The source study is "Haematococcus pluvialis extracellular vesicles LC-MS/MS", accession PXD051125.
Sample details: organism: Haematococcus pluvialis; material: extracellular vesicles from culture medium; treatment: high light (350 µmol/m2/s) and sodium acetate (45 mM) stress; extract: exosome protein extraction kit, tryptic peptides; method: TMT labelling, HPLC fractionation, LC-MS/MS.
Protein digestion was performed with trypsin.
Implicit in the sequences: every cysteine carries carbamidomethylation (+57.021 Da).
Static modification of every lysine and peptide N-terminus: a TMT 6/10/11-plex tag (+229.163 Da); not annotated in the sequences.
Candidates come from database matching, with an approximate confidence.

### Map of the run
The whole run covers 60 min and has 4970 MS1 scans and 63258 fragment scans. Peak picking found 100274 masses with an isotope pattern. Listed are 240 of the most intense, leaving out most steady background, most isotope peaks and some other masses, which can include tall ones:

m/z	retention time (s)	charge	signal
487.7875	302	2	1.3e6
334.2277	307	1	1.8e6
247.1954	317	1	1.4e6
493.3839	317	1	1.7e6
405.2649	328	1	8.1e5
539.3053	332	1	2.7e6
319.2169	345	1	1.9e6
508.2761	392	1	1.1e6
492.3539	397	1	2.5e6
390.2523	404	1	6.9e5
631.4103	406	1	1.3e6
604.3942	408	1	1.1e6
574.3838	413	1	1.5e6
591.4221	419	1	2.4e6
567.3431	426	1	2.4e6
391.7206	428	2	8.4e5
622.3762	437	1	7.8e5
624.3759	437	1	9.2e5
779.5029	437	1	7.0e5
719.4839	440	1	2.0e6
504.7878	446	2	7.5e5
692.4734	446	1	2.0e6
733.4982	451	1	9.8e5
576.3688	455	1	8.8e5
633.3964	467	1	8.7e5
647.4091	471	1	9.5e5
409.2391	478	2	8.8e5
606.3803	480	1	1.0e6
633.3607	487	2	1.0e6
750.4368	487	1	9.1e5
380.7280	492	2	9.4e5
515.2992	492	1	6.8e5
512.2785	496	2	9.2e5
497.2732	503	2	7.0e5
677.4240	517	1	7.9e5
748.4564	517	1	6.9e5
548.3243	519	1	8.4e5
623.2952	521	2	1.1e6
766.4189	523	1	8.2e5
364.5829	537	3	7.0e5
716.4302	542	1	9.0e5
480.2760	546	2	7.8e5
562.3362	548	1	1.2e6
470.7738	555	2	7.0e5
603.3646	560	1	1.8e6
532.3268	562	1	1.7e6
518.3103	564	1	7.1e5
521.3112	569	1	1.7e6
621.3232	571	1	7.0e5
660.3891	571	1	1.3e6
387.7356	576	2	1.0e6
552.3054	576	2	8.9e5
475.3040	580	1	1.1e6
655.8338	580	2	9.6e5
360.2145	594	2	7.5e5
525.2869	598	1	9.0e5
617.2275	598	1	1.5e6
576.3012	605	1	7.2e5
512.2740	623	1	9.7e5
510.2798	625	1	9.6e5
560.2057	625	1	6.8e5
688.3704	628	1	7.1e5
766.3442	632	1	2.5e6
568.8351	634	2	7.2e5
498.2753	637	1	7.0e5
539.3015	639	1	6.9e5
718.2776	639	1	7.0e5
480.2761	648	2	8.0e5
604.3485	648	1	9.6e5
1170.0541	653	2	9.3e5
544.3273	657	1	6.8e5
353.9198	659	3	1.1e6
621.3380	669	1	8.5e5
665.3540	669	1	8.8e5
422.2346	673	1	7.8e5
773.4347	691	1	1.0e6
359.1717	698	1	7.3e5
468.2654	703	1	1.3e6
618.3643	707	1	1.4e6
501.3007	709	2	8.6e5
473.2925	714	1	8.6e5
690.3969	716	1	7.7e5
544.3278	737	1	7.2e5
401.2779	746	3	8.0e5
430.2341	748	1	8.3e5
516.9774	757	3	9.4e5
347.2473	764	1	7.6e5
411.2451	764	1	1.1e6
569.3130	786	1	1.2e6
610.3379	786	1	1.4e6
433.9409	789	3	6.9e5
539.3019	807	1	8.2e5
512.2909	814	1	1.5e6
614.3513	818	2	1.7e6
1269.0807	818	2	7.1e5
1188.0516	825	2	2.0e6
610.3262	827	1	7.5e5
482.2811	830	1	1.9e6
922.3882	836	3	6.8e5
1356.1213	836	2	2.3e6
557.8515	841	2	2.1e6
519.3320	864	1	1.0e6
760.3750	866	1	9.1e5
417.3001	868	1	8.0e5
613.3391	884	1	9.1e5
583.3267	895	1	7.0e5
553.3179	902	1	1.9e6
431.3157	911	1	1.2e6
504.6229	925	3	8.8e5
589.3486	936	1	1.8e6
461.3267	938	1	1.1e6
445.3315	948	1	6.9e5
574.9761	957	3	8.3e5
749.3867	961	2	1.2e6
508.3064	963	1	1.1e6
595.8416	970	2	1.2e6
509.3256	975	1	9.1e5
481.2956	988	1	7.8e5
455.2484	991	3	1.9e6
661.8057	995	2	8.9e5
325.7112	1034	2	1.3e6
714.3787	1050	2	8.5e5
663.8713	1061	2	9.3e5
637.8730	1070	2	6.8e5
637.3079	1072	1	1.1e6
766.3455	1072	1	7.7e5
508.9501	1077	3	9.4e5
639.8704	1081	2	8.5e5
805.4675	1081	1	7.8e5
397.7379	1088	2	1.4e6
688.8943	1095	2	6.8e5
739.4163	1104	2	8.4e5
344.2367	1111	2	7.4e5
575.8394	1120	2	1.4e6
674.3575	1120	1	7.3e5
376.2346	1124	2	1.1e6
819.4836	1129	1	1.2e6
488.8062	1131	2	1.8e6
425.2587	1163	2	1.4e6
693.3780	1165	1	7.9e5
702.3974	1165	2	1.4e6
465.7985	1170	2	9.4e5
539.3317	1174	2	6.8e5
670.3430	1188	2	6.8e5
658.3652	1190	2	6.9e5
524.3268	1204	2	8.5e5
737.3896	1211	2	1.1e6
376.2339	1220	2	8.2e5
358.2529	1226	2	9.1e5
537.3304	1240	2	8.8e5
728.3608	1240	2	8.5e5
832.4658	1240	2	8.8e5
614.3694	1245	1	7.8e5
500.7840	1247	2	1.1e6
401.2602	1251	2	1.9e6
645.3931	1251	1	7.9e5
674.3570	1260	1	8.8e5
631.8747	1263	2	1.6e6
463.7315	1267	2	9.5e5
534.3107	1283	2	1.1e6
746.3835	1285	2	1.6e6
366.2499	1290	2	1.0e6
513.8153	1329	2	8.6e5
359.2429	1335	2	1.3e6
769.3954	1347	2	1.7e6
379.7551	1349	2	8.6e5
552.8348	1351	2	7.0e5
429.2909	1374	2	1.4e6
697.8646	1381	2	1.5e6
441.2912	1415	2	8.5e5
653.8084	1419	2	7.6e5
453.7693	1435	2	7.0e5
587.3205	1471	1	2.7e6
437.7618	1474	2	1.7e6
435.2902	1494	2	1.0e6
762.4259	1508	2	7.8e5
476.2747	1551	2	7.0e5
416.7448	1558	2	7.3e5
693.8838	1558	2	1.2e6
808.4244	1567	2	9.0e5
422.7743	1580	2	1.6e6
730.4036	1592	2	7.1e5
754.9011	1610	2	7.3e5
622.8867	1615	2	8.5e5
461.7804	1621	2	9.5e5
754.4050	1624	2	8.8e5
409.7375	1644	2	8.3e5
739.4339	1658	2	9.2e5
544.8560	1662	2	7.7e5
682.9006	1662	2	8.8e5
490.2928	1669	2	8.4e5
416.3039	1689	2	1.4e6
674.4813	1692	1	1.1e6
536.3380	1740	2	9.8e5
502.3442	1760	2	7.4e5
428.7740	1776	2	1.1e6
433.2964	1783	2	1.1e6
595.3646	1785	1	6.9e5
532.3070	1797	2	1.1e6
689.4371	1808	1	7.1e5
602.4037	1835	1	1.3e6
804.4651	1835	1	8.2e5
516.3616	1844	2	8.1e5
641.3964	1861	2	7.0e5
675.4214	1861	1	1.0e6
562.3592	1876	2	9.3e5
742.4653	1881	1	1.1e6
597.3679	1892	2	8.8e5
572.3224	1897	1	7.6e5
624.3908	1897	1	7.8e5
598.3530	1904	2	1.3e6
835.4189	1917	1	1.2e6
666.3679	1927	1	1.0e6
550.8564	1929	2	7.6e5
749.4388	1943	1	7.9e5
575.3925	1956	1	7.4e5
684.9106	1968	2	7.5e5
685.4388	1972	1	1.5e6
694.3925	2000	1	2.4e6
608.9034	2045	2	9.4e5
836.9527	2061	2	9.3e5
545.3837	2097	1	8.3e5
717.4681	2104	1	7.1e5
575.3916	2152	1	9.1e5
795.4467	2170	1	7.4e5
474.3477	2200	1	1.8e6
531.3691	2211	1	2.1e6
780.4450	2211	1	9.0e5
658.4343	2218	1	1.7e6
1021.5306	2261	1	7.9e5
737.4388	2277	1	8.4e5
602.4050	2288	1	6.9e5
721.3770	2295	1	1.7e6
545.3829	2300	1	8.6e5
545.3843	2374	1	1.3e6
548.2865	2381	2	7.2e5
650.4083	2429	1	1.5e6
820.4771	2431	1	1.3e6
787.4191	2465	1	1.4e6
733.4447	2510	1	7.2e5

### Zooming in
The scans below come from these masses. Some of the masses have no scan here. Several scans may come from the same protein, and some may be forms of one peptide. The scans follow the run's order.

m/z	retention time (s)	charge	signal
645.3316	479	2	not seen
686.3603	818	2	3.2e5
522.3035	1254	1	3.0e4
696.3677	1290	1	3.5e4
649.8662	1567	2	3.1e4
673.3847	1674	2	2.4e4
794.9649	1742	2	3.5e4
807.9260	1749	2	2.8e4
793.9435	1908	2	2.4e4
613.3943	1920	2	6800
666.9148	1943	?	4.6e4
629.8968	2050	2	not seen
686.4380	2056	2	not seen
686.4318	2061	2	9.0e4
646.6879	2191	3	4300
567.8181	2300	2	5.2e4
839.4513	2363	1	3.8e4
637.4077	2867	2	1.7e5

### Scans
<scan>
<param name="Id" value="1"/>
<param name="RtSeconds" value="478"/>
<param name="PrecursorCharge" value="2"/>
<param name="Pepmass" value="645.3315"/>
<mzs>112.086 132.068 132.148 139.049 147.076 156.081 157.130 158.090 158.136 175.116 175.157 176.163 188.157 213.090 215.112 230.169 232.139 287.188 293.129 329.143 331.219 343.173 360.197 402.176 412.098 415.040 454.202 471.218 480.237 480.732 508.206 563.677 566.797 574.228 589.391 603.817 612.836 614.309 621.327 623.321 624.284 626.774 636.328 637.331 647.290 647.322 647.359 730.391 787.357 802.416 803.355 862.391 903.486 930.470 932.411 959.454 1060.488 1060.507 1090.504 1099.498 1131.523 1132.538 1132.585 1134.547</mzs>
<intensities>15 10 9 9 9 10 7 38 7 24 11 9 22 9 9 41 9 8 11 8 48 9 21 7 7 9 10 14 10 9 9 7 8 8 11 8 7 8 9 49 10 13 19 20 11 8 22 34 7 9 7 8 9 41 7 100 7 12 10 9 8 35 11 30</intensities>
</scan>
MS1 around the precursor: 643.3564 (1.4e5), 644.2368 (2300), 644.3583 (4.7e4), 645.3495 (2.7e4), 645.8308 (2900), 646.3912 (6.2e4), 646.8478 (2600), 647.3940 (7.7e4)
Ion assignments: y1 +R at 175.116; y2 +G at 232.139; y3 +Q at 360.197; y9 at 862.391; y10 +P at 959.454; y10^2 at 480.237; b1 +T at 331.219; b6 at 730.391; b8 +AE at 930.470; y1-17 at 158.090; y2-17 at 215.112; y3-17 at 343.173; y8-18 at 787.357; y10-18^2 at 471.218; precursor-18^2 at 636.328; AEQ internal at 329.143; Imm-R-17 at 112.086; tag ion at 230.169
Assignment: TPGSSAAEQGR
Conf.: confident
From: DUF7880 domain-containing protein (HaLaN_08006, A0A699Z012, Haematococcus lacustris)

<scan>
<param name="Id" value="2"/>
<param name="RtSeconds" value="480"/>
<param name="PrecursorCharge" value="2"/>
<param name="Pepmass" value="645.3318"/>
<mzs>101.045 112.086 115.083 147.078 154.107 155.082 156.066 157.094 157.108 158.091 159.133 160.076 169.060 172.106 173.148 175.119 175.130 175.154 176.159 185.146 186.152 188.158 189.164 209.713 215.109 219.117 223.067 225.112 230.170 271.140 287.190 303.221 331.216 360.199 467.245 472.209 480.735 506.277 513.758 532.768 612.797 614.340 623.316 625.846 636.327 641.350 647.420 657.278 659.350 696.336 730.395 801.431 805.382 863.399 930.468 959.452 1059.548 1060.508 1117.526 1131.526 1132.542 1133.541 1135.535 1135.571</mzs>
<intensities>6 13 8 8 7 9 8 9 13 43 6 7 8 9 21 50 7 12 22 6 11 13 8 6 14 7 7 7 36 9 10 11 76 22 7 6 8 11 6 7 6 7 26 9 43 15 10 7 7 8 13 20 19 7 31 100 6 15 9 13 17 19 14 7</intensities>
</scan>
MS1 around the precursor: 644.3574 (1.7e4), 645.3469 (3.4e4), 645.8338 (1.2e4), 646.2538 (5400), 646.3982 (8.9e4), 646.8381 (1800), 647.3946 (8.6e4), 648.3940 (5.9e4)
The same precursor as scan 1 and at about the same time. The peaks in common include that scan's b1, b6, b8, y1, y3 and y10.
Ion assignments: y1 +R at 175.119; y3 +QG at 360.199; y8 at 805.382; y10 +PG at 959.452; b1 +T at 331.216; b5 at 659.350; b6 +A at 730.395; b7 +A at 801.431; b8 +E at 930.468; y1-18 at 157.108; y1-17 at 158.091; y4-17 at 472.209; b5-18 at 641.350; a1 at 303.221; precursor-18^2 at 636.327; PG internal at 155.082; Imm-R-17 at 112.086; tag ion at 230.170
Assignment: TPGSSAAEQGR
Conf.: confident
From: DUF7880 domain-containing protein (HaLaN_08006, A0A699Z012, Haematococcus lacustris)

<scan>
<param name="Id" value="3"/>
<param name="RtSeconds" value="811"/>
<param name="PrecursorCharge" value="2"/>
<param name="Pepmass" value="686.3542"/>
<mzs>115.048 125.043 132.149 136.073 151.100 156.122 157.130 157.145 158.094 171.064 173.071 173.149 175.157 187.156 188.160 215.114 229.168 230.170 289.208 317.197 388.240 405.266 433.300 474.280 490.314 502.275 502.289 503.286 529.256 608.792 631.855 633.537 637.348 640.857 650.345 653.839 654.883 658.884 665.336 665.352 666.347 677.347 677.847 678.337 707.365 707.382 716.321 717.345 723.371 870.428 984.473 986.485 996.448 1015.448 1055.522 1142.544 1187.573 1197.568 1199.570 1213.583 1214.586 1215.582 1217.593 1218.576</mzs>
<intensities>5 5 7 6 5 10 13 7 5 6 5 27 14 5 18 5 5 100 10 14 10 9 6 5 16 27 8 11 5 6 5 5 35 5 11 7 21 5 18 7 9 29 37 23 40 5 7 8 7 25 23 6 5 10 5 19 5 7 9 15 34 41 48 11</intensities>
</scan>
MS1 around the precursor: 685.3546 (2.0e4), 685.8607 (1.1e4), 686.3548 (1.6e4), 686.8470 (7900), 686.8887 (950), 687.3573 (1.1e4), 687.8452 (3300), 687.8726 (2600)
Ion assignments: y2 +GK at 433.300; y3 +G at 490.314; y4 +C at 650.345; y5 +G at 707.365; y6 +Y at 870.428; y7 +N at 984.473; y8 +A at 1055.522; b1 +S at 317.197; b2 +A at 388.240; b3 +N at 502.289; b4 +Y at 665.352; b8 at 996.448; a1 at 289.208; a3 at 474.280; a4 at 637.348; precursor-18^2 at 677.347; precursor-17^2 at 677.847; Imm-Y at 136.073; tag ion at 230.170
Assignment: SANYGCGGK
Conf.: confident
From: Uncharacterized protein (HaLaN_09297, A0A699Z2B0, Haematococcus lacustris)

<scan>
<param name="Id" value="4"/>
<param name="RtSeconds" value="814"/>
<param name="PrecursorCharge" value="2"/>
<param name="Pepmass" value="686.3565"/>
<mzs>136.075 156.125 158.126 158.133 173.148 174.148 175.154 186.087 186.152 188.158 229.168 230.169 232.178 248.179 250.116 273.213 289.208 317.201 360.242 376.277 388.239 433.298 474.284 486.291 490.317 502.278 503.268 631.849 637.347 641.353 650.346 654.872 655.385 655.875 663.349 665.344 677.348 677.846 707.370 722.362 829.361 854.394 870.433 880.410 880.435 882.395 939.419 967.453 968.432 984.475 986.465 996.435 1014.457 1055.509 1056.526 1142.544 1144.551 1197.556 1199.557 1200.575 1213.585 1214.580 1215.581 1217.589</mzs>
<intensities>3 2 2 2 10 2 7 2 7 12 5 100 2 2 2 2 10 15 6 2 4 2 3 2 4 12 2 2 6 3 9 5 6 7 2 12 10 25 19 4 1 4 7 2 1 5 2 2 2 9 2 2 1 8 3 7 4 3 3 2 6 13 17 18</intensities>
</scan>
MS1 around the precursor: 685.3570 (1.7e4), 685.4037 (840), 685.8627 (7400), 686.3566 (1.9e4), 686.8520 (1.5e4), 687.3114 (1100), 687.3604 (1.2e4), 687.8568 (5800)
The same precursor as scan 3 and at about the same time. The peaks in common include scan 3's b8, y2, y3, y4, y5, y6, y7 and y8.
Ion assignments: y1 +K at 376.277; y2 +G at 433.298; y3 +G at 490.317; y4 +C at 650.346; y5 +G at 707.370; y6 +Y at 870.433; y7 +N at 984.475; y8 +A at 1055.509; b1 +S at 317.201; b2 +A at 388.239; b3 +N at 502.278; b4 +Y at 665.344; b5 +G at 722.362; b6 +C at 882.395; b7 +G at 939.419; b8 +G at 996.435; y7-17 at 967.453; a1 at 289.208; a2 at 360.242; a3 at 474.284; a4 at 637.347; precursor-18^2 at 677.348; precursor-17^2 at 677.846; Imm-Y at 136.075; tag ion at 230.169
Assignment: SANYGCGGK
Conf.: confident
From: Uncharacterized protein (HaLaN_09297, A0A699Z2B0, Haematococcus lacustris)

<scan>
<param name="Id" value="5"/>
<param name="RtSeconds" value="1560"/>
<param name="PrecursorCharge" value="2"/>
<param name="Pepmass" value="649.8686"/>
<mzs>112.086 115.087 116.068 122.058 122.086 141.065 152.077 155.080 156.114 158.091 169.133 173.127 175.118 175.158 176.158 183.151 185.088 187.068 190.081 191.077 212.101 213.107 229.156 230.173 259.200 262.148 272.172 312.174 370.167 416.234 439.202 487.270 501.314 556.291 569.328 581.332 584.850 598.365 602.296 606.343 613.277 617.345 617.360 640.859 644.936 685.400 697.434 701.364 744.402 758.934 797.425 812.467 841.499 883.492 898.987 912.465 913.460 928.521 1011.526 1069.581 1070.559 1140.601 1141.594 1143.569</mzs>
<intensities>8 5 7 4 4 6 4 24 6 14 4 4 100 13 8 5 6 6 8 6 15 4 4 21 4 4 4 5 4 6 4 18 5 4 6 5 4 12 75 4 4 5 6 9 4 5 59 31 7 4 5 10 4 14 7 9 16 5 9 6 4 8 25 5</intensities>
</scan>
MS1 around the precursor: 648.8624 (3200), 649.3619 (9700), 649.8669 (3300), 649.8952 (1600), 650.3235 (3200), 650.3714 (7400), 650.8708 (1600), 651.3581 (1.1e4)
Ion assignments: y1 +R at 175.118; y5 at 501.314; y6 +P at 598.365; y7 +V at 697.434; y8 +D at 812.467; y9 +A at 883.492; b2 +GE at 416.234; b3 +A at 487.270; b4 +D at 602.296; b5 +V at 701.364; b8 +PGG at 912.465; b9 +V at 1011.526; y1-17 at 158.091; y6-17 at 581.332; a1 at 259.200; precursor-18^2 at 640.859; PG internal at 155.080; PGG internal at 212.101; Imm-R-17 at 112.086; PGG internal+i at 213.107
Assignment: GEADVPGGVLR
Conf.: confident
From: C-CAP/cofactor C-like domain-containing protein (HaLaN_14624, A0A699Z704, Haematococcus lacustris)

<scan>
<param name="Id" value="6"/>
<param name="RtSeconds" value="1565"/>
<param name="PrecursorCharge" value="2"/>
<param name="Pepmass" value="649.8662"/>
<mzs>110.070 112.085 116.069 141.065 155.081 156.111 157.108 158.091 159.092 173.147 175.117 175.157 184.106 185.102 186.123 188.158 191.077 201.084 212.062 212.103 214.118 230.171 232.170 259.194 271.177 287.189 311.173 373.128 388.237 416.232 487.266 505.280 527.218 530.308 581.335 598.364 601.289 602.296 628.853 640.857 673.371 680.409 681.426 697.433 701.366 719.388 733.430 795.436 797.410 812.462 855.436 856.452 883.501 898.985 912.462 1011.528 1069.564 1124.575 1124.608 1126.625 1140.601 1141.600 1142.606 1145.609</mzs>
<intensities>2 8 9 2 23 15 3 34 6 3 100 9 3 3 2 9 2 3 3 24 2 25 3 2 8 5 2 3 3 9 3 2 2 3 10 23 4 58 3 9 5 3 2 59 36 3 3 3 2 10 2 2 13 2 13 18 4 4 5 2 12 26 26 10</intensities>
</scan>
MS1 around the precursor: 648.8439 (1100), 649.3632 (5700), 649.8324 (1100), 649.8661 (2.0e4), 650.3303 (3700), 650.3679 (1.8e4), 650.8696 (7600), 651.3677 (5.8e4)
Same precursor as scan 5 and at about the same time. The peaks in common include that scan's b5, b8, b9, y1, y6, y7, y8 and y9.
Ion assignments: y1 +R at 175.117; y6 at 598.364; y7 +V at 697.433; y8 +D at 812.462; y9 +A at 883.501; b1 +G at 287.189; b2 +E at 416.232; b3 +A at 487.266; b4 +D at 602.296; b5 +V at 701.366; b7 +PG at 855.436; b8 +G at 912.462; b9 +V at 1011.528; b10 +L at 1124.608; y1-18 at 157.108; y1-17 at 158.091; y2-17 at 271.177; y6-17 at 581.335; y7-17 at 680.409; y8-17 at 795.436; a1 at 259.194; a2 at 388.237; a5 at 673.371; precursor-18^2 at 640.857; PG internal at 155.081; EA internal at 201.084; PGG internal at 212.103; GGV internal at 214.118; VPGG internal at 311.173; Imm-R-17 at 112.085; tag ion at 230.171
Assignment: GEADVPGGVLR
Conf.: confident
From: C-CAP/cofactor C-like domain-containing protein (HaLaN_14624, A0A699Z704, Haematococcus lacustris)

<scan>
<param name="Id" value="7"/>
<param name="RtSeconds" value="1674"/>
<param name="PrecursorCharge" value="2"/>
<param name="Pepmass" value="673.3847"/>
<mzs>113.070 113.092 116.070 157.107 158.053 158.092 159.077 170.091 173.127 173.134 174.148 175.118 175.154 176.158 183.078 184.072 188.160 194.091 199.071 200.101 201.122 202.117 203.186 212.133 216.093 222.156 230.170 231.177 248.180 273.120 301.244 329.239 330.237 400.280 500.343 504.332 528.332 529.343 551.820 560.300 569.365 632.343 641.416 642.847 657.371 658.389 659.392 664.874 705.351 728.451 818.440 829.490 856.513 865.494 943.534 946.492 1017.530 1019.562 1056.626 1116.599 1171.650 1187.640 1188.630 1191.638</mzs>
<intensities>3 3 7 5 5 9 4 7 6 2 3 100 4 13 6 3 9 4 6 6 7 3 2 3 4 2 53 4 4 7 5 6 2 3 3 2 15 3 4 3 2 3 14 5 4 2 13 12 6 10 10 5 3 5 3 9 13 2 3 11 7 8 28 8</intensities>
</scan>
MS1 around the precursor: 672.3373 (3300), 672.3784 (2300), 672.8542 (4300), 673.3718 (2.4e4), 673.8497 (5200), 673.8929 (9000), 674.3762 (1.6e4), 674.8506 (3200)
Ion assignments: y1 +R at 175.118; y6 at 705.351; y7 +I at 818.440; y8 +Q at 946.492; y9 +A at 1017.530; b1 +V at 329.239; b2 +A at 400.280; b3 +Q at 528.332; b4 +I at 641.416; b5 +S at 728.451; b6 +Q at 856.513; b7 +S at 943.534; b8 +L at 1056.626; b9 +D at 1171.650; y1-18 at 157.107; y1-17 at 158.092; y2-17 at 273.120; a1 at 301.244; a3 at 500.343; precursor-17^2 at 664.874; IS-28 internal at 173.127; AQ internal at 200.101; IS internal at 201.122; tag ion at 230.170
Assignment: VAQISQSLDR
Conf.: confident
From: Glucosidase II beta subunit N-terminal domain-containing protein (HaLaN_26976, A0A6A0A7H2, Haematococcus lacustris)

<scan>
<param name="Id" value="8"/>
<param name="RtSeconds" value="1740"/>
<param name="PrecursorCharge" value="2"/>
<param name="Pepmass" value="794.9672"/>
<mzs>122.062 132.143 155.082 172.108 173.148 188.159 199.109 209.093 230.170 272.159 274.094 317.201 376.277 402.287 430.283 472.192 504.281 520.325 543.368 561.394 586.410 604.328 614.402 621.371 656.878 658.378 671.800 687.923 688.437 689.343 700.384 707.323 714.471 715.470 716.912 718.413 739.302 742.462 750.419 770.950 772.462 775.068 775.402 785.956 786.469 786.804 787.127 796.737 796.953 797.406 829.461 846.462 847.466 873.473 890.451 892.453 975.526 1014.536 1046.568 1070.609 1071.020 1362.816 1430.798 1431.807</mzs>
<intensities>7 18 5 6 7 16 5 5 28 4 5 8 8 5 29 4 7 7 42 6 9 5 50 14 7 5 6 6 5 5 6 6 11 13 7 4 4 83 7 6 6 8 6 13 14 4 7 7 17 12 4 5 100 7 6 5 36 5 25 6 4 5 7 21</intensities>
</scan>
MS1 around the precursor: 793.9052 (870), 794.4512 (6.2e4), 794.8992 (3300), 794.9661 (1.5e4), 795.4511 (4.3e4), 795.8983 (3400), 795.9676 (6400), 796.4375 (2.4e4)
Ion assignments: y1 +K at 376.277; y3 +SG at 520.325; y4 +T at 621.371; y5 +E at 750.419; y6 +P at 847.466; y7 +Q at 975.526; y8 +A at 1046.568; b1 +S at 317.201; b2 +L at 430.283; b3 +L at 543.368; b4 +A at 614.402; b5 +Q at 742.462; y6-18 at 829.461; a2 at 402.287; a4 at 586.410; a5 at 714.471; precursor-18^2 at 785.956; tag ion at 230.170
Assignment: SLLAQPETSGK
Conf.: confident
From: Nucleolar complex-associated protein 3 N-terminal domain-containing protein (HaLaN_25217, A0A699ZWB5, Haematococcus lacustris)

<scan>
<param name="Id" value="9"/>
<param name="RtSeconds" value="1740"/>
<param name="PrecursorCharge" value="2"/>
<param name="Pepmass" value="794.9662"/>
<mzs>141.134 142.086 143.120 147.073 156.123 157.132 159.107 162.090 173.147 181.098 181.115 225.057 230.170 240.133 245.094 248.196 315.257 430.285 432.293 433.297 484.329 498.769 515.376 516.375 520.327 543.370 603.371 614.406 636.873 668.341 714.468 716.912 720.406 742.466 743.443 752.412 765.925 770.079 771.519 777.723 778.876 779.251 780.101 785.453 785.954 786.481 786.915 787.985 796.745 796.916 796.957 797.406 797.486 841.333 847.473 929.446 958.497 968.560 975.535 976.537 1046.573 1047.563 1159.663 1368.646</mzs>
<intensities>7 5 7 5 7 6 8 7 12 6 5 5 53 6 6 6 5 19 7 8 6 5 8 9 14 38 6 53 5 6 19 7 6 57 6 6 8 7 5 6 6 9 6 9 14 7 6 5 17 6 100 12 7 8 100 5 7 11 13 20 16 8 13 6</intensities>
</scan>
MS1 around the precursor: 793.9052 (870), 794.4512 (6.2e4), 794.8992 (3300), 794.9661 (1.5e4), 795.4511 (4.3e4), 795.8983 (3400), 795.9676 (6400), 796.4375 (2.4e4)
The same precursor as scan 8 and at about the same time. Recurring here: scan 8's b2, b3, b4, b5, y3, y6, y7 and y8.
Ion assignments: y2 +GK at 433.297; y3 +S at 520.327; y6 +PET at 847.473; y7 +Q at 975.535; y8 +A at 1046.573; y9 +L at 1159.663; y10^2 +L at 636.873; b2 +SL at 430.285; b3 +L at 543.370; b4 +A at 614.406; b5 +Q at 742.466; b7 +PE at 968.560; y4-18 at 603.371; y7-17 at 958.497; a3 at 515.376; a5 at 714.468; precursor-18^2 at 785.954; tag ion at 230.170
Assignment: SLLAQPETSGK
Conf.: confident
From: Nucleolar complex-associated protein 3 N-terminal domain-containing protein (HaLaN_25217, A0A699ZWB5, Haematococcus lacustris)

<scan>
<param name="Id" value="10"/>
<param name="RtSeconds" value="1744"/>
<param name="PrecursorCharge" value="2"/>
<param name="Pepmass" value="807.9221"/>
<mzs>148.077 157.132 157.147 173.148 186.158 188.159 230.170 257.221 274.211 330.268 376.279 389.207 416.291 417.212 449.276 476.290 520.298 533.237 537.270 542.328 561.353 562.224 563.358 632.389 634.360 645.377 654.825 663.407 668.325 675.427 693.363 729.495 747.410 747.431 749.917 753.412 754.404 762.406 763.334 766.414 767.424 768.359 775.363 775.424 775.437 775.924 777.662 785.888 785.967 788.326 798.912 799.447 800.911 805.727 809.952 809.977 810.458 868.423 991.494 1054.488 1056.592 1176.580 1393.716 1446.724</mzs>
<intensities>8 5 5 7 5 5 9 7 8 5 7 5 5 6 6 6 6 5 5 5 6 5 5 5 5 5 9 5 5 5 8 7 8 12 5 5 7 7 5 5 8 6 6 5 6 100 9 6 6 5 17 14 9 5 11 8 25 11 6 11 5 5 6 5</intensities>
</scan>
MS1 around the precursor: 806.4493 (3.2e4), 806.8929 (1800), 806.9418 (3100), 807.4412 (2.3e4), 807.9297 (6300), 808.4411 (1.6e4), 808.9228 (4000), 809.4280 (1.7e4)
Ion assignments: y1 +K at 376.279; y3 +EE at 634.360; y5 +M[+15.9949]S at 868.423; y7 +AD at 1054.488; b3 +AFI at 561.353; b4 +A at 632.389; b5 +D at 747.431; precursor-64^2 at 775.924; precursor-18^2 at 798.912; tag ion at 230.170
Assignment: AFIADM[+15.9949]SEEK
Conf.: probable
From: OPA3-like protein (HaLaN_18568, A0A6A0A650, Haematococcus lacustris)

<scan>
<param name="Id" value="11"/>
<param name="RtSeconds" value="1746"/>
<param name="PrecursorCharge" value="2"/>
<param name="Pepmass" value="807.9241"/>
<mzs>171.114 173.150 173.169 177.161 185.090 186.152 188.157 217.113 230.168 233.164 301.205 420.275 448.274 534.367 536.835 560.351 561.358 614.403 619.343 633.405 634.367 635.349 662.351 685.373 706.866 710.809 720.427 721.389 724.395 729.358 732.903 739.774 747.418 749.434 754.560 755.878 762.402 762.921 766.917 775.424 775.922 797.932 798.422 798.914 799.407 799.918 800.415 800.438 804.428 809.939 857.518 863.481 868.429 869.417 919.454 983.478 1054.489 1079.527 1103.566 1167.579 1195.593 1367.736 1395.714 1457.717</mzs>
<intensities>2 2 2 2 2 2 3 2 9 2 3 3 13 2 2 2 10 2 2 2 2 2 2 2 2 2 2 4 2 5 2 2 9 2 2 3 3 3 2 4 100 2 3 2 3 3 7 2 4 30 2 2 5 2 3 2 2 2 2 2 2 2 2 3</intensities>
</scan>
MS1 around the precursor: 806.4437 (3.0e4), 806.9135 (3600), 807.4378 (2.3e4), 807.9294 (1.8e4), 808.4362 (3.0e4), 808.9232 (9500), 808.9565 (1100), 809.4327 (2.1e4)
Same precursor as scan 10 and at about the same time. Recurring here: scan 10's b3, b5, y3, y5 and y7.
Ion assignments: y3 +EEK at 634.367; y4 +S at 721.389; y5 +M[+15.9949] at 868.429; y7 +AD at 1054.489; y8 +I at 1167.579; b1 +A at 301.205; b2 +F at 448.274; b3 +I at 561.358; b5 +AD at 747.418; y5-64 at 804.428; y6-64 at 919.454; a2 at 420.275; precursor-64^2 at 775.922; precursor-18^2 at 798.914; precursor-17^2 at 799.407; tag ion at 230.168
Assignment: AFIADM[+15.9949]SEEK
Conf.: confident
From: OPA3-like protein (HaLaN_18568, A0A6A0A650, Haematococcus lacustris)

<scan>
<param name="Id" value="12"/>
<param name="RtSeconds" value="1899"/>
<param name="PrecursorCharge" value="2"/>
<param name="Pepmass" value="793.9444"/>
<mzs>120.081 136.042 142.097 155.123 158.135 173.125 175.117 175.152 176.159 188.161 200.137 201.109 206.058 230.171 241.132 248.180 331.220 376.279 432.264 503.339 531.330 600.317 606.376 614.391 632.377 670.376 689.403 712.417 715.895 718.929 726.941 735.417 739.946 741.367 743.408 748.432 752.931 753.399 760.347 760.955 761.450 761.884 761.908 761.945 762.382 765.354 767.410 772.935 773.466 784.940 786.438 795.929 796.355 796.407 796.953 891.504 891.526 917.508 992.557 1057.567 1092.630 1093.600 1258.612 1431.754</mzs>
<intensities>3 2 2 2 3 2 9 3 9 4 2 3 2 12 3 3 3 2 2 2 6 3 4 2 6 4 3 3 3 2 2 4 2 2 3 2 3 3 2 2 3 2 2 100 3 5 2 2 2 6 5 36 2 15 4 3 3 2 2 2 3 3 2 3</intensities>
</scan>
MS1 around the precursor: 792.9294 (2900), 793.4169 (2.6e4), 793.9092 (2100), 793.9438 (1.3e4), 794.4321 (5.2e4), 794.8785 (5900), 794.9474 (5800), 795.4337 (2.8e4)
Ion assignments: y1 +K at 376.279; y3 +M[+15.9949]F at 670.376; b1 +T at 331.220; b2 +T at 432.264; b3 +V at 531.330; b4 +T at 632.377; b5 +G at 689.403; b7 +VE at 917.508; y3-64 at 606.376; y4-64 at 735.417; y6-64 at 891.504; y7-64 at 992.557; a3 at 503.339; precursor-64^2 at 761.945; precursor-18^2 at 784.940; Imm-F at 120.081; tag ion at 230.171
Assignment: TTVTGVEM[+15.9949]FK
Conf.: probable
From: Elongation factor Tu (HaLaN_12705, A0A699Z199, Haematococcus lacustris)

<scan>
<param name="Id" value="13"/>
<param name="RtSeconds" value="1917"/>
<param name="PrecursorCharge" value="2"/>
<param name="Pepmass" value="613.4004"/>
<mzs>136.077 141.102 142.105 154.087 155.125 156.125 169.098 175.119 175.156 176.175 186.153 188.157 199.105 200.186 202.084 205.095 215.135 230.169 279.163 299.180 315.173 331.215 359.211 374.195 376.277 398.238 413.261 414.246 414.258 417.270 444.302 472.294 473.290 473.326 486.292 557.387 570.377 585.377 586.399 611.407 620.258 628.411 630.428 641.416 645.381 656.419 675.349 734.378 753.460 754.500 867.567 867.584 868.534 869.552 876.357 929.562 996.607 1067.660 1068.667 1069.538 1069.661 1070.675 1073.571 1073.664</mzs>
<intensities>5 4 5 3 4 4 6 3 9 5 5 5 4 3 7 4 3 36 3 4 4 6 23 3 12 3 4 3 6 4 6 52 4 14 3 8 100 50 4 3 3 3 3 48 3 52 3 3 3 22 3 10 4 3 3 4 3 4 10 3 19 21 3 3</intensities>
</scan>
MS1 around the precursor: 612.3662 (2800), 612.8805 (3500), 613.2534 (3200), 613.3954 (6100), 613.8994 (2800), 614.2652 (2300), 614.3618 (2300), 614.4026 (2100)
Ion assignments: y1 +K at 376.277; y2 +P at 473.326; y3 +P at 570.377; y4 +A at 641.416; y5 +L at 754.500; y6 +I at 867.584; b1 +E at 359.211; b2 +I at 472.294; b3 +L at 585.377; b4 +A at 656.419; b5 +P at 753.460; a1 at 331.215; a2 at 444.302; a3 at 557.387; AP-28 internal at 141.102; AP internal at 169.098; tag ion at 230.169
Assignment: EILAPPK
Conf.: confident
From: Dynein heavy chain C-terminal domain-containing protein (HaLaN_17343, A0A699ZCD4, Haematococcus lacustris)

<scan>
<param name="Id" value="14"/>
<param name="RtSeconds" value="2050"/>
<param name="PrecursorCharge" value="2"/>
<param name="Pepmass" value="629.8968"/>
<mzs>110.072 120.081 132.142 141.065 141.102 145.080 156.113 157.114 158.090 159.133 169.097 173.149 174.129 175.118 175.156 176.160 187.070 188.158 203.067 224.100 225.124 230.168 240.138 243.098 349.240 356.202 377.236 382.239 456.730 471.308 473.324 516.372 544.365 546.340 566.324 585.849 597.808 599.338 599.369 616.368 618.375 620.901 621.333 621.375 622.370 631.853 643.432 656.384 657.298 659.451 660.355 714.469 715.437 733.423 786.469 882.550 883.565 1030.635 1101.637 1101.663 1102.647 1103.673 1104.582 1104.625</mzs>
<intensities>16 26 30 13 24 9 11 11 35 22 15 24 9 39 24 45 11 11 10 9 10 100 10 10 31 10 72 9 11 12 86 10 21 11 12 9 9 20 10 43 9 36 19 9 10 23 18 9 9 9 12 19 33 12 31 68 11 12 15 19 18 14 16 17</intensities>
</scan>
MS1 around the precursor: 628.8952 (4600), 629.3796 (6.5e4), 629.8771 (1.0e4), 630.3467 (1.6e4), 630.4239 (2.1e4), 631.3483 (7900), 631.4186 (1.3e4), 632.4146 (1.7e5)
Ion assignments: y2 +PK at 473.324; y3 +A at 544.365; y4 +V at 643.432; y5 +A at 714.469; y7 +PA at 882.550; b1 +F at 377.236; b4 +PAA at 616.368; b5 +V at 715.437; b6 +A at 786.469; a1 at 349.240; precursor-18^2 at 620.901; precursor-17^2 at 621.375; Imm-F at 120.081; tag ion at 230.168
Assignment: FPAAVAPK
Conf.: likely
From: peptidylprolyl isomerase (HaLaN_24563, A0A699ZU57, Haematococcus lacustris), if the peptide is right

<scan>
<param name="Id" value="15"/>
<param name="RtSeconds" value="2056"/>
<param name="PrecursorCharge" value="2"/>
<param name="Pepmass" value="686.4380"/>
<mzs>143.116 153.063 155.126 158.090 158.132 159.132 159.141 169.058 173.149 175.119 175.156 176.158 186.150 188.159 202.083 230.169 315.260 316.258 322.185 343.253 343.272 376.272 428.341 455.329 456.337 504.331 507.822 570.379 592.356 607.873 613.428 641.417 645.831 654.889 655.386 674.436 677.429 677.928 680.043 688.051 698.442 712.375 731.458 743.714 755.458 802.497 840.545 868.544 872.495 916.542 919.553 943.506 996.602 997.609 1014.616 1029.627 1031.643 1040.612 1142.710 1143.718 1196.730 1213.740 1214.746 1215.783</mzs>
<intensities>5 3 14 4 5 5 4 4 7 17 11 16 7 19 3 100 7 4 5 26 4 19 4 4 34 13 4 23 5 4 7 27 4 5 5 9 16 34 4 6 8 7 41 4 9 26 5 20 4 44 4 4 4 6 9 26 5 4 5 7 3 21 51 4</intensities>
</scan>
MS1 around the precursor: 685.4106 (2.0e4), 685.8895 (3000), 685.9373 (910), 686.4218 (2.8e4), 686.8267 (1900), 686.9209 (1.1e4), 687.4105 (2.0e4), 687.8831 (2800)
Ion assignments: y1 +K at 376.272; y2 +Q at 504.331; y4 +GL at 674.436; y5 +G at 731.458; y6 +A at 802.497; y7 +N at 916.542; y8 +I at 1029.627; b1 +L at 343.253; b2 +I at 456.337; b3 +N at 570.379; b4 +A at 641.417; b5 +G at 698.442; b6 +G at 755.458; b7 +L at 868.544; b8 +Q at 996.602; a1 at 315.260; a2 at 428.341; a7 at 840.545; precursor-18^2 at 677.429; precursor-17^2 at 677.928; tag ion at 230.169
Assignment: LINAGGLQK
Conf.: confident
From: Sodium/calcium exchanger membrane region domain-containing protein (HaLaN_19241, A0A699ZIR2, Haematococcus lacustris)

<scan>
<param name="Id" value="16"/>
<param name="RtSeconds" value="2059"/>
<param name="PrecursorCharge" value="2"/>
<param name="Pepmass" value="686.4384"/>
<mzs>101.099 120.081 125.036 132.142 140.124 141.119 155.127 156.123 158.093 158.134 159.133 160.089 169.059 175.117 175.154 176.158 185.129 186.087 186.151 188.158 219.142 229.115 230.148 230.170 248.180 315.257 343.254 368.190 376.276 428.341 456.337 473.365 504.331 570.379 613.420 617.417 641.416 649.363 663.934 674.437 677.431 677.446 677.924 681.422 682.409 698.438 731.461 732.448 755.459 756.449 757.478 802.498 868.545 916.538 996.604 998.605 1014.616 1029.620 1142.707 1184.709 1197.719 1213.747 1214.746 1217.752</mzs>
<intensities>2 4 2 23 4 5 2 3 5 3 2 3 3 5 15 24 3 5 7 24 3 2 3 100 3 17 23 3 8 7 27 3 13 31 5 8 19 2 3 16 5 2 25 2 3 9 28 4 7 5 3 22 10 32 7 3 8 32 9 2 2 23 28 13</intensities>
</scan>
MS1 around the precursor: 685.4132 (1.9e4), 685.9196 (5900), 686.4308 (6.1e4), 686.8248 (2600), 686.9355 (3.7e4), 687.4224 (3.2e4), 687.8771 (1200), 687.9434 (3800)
The same precursor as scan 15 and at about the same time. Shared peaks include scan 15's b8, y1, y2, y4, y5, y6, y7 and y8.
Ion assignments: y1 +K at 376.276; y2 +Q at 504.331; y3 +L at 617.417; y4 +G at 674.437; y5 +G at 731.461; y6 +A at 802.498; y7 +N at 916.538; y8 +I at 1029.620; b1 +L at 343.254; b2 +I at 456.337; b3 +N at 570.379; b4 +A at 641.416; b5 +G at 698.438; b6 +G at 755.459; b7 +L at 868.545; b8 +Q at 996.604; a1 at 315.257; a2 at 428.341; a4 at 613.420; precursor-18^2 at 677.431; precursor-17^2 at 677.924; NA-28 internal at 158.093; NA internal at 186.087; tag ion at 230.170
Assignment: LINAGGLQK
Conf.: confident
From: Sodium/calcium exchanger membrane region domain-containing protein (HaLaN_19241, A0A699ZIR2, Haematococcus lacustris)

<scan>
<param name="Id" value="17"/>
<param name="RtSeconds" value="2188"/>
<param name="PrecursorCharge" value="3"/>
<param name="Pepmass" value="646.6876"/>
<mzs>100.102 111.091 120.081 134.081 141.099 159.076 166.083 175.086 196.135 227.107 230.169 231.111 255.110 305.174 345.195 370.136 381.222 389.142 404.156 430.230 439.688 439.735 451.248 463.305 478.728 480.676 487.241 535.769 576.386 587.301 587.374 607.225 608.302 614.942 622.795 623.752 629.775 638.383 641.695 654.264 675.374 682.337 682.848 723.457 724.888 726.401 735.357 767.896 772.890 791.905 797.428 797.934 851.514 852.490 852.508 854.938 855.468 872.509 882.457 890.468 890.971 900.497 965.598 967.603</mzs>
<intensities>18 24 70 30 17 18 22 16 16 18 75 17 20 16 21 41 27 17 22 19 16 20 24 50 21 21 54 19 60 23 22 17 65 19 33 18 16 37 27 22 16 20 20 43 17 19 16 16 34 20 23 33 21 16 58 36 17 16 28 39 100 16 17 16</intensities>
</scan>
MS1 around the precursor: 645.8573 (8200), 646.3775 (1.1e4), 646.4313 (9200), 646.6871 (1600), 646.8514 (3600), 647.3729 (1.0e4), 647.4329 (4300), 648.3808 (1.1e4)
Ion assignments: y2 +SK at 463.305; y3 +I at 576.386; y4 +F at 723.457; y5 +E at 852.508; y9^3 at 451.248; y11^2 +IE at 797.428; b1 +D at 345.195; b6^2 at 487.241; b8^2 +IE at 608.302; b4-17 at 726.401; b6-17^2 at 478.728; b11-18^2 at 772.890; Imm-F at 120.081; tag ion at 230.169; y11^2+i at 797.934
Assignment: DIERDDIEFISK
Conf.: confident
From: T-complex protein 1 subunit delta (HaLaN_18222, A0A699ZE63, Haematococcus lacustris)

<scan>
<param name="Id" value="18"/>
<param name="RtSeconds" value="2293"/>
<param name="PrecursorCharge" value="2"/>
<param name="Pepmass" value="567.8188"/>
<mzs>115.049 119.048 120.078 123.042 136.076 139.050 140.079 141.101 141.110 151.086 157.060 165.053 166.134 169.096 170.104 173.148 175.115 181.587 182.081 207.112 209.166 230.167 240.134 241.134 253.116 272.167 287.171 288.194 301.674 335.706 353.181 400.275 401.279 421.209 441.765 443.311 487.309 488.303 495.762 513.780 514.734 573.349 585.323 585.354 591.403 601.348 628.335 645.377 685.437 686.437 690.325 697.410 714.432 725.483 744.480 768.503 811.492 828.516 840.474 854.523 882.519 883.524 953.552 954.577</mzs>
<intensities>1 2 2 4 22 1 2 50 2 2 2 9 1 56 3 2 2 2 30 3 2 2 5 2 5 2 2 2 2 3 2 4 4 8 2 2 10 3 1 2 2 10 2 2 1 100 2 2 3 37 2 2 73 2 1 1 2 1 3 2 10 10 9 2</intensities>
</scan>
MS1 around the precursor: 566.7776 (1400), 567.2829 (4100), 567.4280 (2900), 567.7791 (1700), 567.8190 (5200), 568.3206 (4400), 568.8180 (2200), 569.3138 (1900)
Ion assignments: y1 +Y at 182.081; y2 +A at 253.116; y4 +PA at 421.209; b2 +GL at 400.275; b3 +S at 487.309; b4 +N at 601.348; b5 +I at 714.432; b6 +P at 811.492; b7 +A at 882.519; b8 +A at 953.552; b5-17 at 697.410; a5 at 686.437; a7 at 854.523; PA-28 internal at 141.101; PA internal at 169.096; PAA internal at 240.134; Imm-Y at 136.076; b7+i at 883.524
Assignment: GLSNIPAAY
Conf.: confident
From: Sodium/calcium exchanger membrane region domain-containing protein (HaLaN_19241, A0A699ZIR2, Haematococcus lacustris)

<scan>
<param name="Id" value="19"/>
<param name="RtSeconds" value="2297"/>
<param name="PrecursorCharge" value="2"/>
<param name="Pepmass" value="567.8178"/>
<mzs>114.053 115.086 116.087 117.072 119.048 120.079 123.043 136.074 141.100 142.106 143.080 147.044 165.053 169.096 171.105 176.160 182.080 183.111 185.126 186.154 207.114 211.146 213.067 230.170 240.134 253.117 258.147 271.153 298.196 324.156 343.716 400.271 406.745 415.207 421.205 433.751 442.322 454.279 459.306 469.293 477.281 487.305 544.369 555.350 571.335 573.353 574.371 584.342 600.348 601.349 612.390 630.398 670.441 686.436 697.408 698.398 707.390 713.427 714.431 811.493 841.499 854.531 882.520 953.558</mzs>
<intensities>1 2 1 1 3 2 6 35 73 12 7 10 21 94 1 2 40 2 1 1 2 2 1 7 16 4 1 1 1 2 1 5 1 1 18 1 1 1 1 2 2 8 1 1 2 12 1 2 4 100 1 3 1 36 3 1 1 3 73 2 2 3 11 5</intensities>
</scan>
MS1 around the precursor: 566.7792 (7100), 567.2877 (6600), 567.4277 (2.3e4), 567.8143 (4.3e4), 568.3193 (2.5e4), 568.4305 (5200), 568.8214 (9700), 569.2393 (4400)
The same precursor as scan 18 and at about the same time. The peaks in common include scan 18's b4, b5, b6, b7, b8, y1, y2 and y4.
Ion assignments: y1 +Y at 182.080; y2 +A at 253.117; y3 +A at 324.156; y4 +P at 421.205; b2 +GL at 400.271; b3 +S at 487.305; b4 +N at 601.349; b5 +I at 714.431; b6 +P at 811.493; b7 +A at 882.520; b8 +A at 953.558; b3-18 at 469.293; b5-17 at 697.408; a3 at 459.306; a4 at 573.353; a5 at 686.436; a7 at 854.531; AA-28 internal at 115.086; PA-28 internal at 141.100; AA internal at 143.080; PA internal at 169.096; PAA internal at 240.134; Imm-Y at 136.074; tag ion at 230.170; PA-28 internal+i at 142.106
Assignment: GLSNIPAAY
Conf.: confident
From: Sodium/calcium exchanger membrane region domain-containing protein (HaLaN_19241, A0A699ZIR2, Haematococcus lacustris)

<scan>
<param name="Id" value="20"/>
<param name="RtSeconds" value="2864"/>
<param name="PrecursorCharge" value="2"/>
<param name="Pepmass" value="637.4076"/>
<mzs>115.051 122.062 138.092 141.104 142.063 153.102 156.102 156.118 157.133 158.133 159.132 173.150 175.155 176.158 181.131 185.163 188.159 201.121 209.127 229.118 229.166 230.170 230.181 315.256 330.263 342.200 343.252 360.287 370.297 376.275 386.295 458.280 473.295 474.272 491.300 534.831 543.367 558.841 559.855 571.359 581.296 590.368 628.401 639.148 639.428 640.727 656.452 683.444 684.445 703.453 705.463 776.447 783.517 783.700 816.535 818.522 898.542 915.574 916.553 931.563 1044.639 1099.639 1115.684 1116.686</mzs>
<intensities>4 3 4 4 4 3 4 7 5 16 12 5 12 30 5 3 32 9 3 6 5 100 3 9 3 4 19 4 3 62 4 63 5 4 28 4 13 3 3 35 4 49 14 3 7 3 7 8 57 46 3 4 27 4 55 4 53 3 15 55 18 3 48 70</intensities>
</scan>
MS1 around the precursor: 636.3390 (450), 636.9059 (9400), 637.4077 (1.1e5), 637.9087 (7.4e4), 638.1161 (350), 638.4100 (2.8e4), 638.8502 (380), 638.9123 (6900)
Ion assignments: y1 +K at 376.275; y2 +D at 491.300; y3 +V at 590.368; y4 +L at 703.453; y5 +L at 816.535; y6 +D at 931.563; b1 +L at 343.252; b2 +D at 458.280; b3 +L at 571.359; b4 +L at 684.445; b5 +V at 783.517; b6 +D at 898.542; y2-18 at 473.295; y2-17 at 474.272; a1 at 315.256; a3 at 543.367; a4 at 656.452; precursor-18^2 at 628.401; DL-28 internal at 201.121; DL internal at 229.118; DLL internal at 342.200; tag ion at 230.170
Assignment: LDLLVDK
Conf.: confident
From: WD_REPEATS_REGION domain-containing protein (HaLaN_21162, A0A699ZYV2, Haematococcus lacustris)

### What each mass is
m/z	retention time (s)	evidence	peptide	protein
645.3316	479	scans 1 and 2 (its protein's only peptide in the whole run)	TPGSSAAEQGR	DUF7880 domain-containing protein (A0A699Z012) (rests on one peptide)
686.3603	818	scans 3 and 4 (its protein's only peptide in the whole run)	SANYGCGGK	Uncharacterized protein (A0A699Z2B0) (rests on one peptide)
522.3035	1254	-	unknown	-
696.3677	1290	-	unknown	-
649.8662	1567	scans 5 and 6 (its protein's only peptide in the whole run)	GEADVPGGVLR	C-CAP/cofactor C-like domain-containing protein (A0A699Z704) (rests on one peptide)
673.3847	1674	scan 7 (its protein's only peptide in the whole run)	VAQISQSLDR	Glucosidase II beta subunit N-terminal domain-containing protein (A0A6A0A7H2) (rests on one peptide)
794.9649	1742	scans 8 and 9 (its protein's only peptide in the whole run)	SLLAQPETSGK	Nucleolar complex-associated protein 3 N-terminal domain-containing protein (A0A699ZWB5) (rests on one peptide)
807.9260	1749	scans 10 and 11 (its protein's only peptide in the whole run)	AFIADM[+15.9949]SEEK	OPA3-like protein (A0A6A0A650) (rests on one peptide)
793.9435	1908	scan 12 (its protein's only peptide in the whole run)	TTVTGVEM[+15.9949]FK	Elongation factor Tu (A0A699Z199) (rests on one peptide)
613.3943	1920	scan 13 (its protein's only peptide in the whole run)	EILAPPK	Dynein heavy chain C-terminal domain-containing protein (A0A699ZCD4) (rests on one peptide)
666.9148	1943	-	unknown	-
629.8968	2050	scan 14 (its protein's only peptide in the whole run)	FPAAVAPK (uncertain)	peptidylprolyl isomerase (A0A699ZU57), if the peptide is right (rests on one peptide)
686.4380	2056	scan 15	LINAGGLQK	Sodium/calcium exchanger membrane region domain-containing protein (A0A699ZIR2)
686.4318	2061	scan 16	LINAGGLQK	Sodium/calcium exchanger membrane region domain-containing protein (A0A699ZIR2)
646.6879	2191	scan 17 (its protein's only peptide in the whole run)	DIERDDIEFISK	T-complex protein 1 subunit delta (A0A699ZE63) (rests on one peptide)
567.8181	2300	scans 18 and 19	GLSNIPAAY	Sodium/calcium exchanger membrane region domain-containing protein (A0A699ZIR2)
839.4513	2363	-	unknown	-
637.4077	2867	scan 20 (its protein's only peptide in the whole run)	LDLLVDK	WD_REPEATS_REGION domain-containing protein (A0A699ZYV2) (rests on one peptide)

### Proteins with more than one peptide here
- Scans 15, 16, 18 and 19: 2 peptides of Sodium/calcium exchanger membrane region domain-containing protein (HaLaN_19241, A0A699ZIR2, Haematococcus lacustris). These scans cover residues 30-38 and 274-282 of its 553 residues.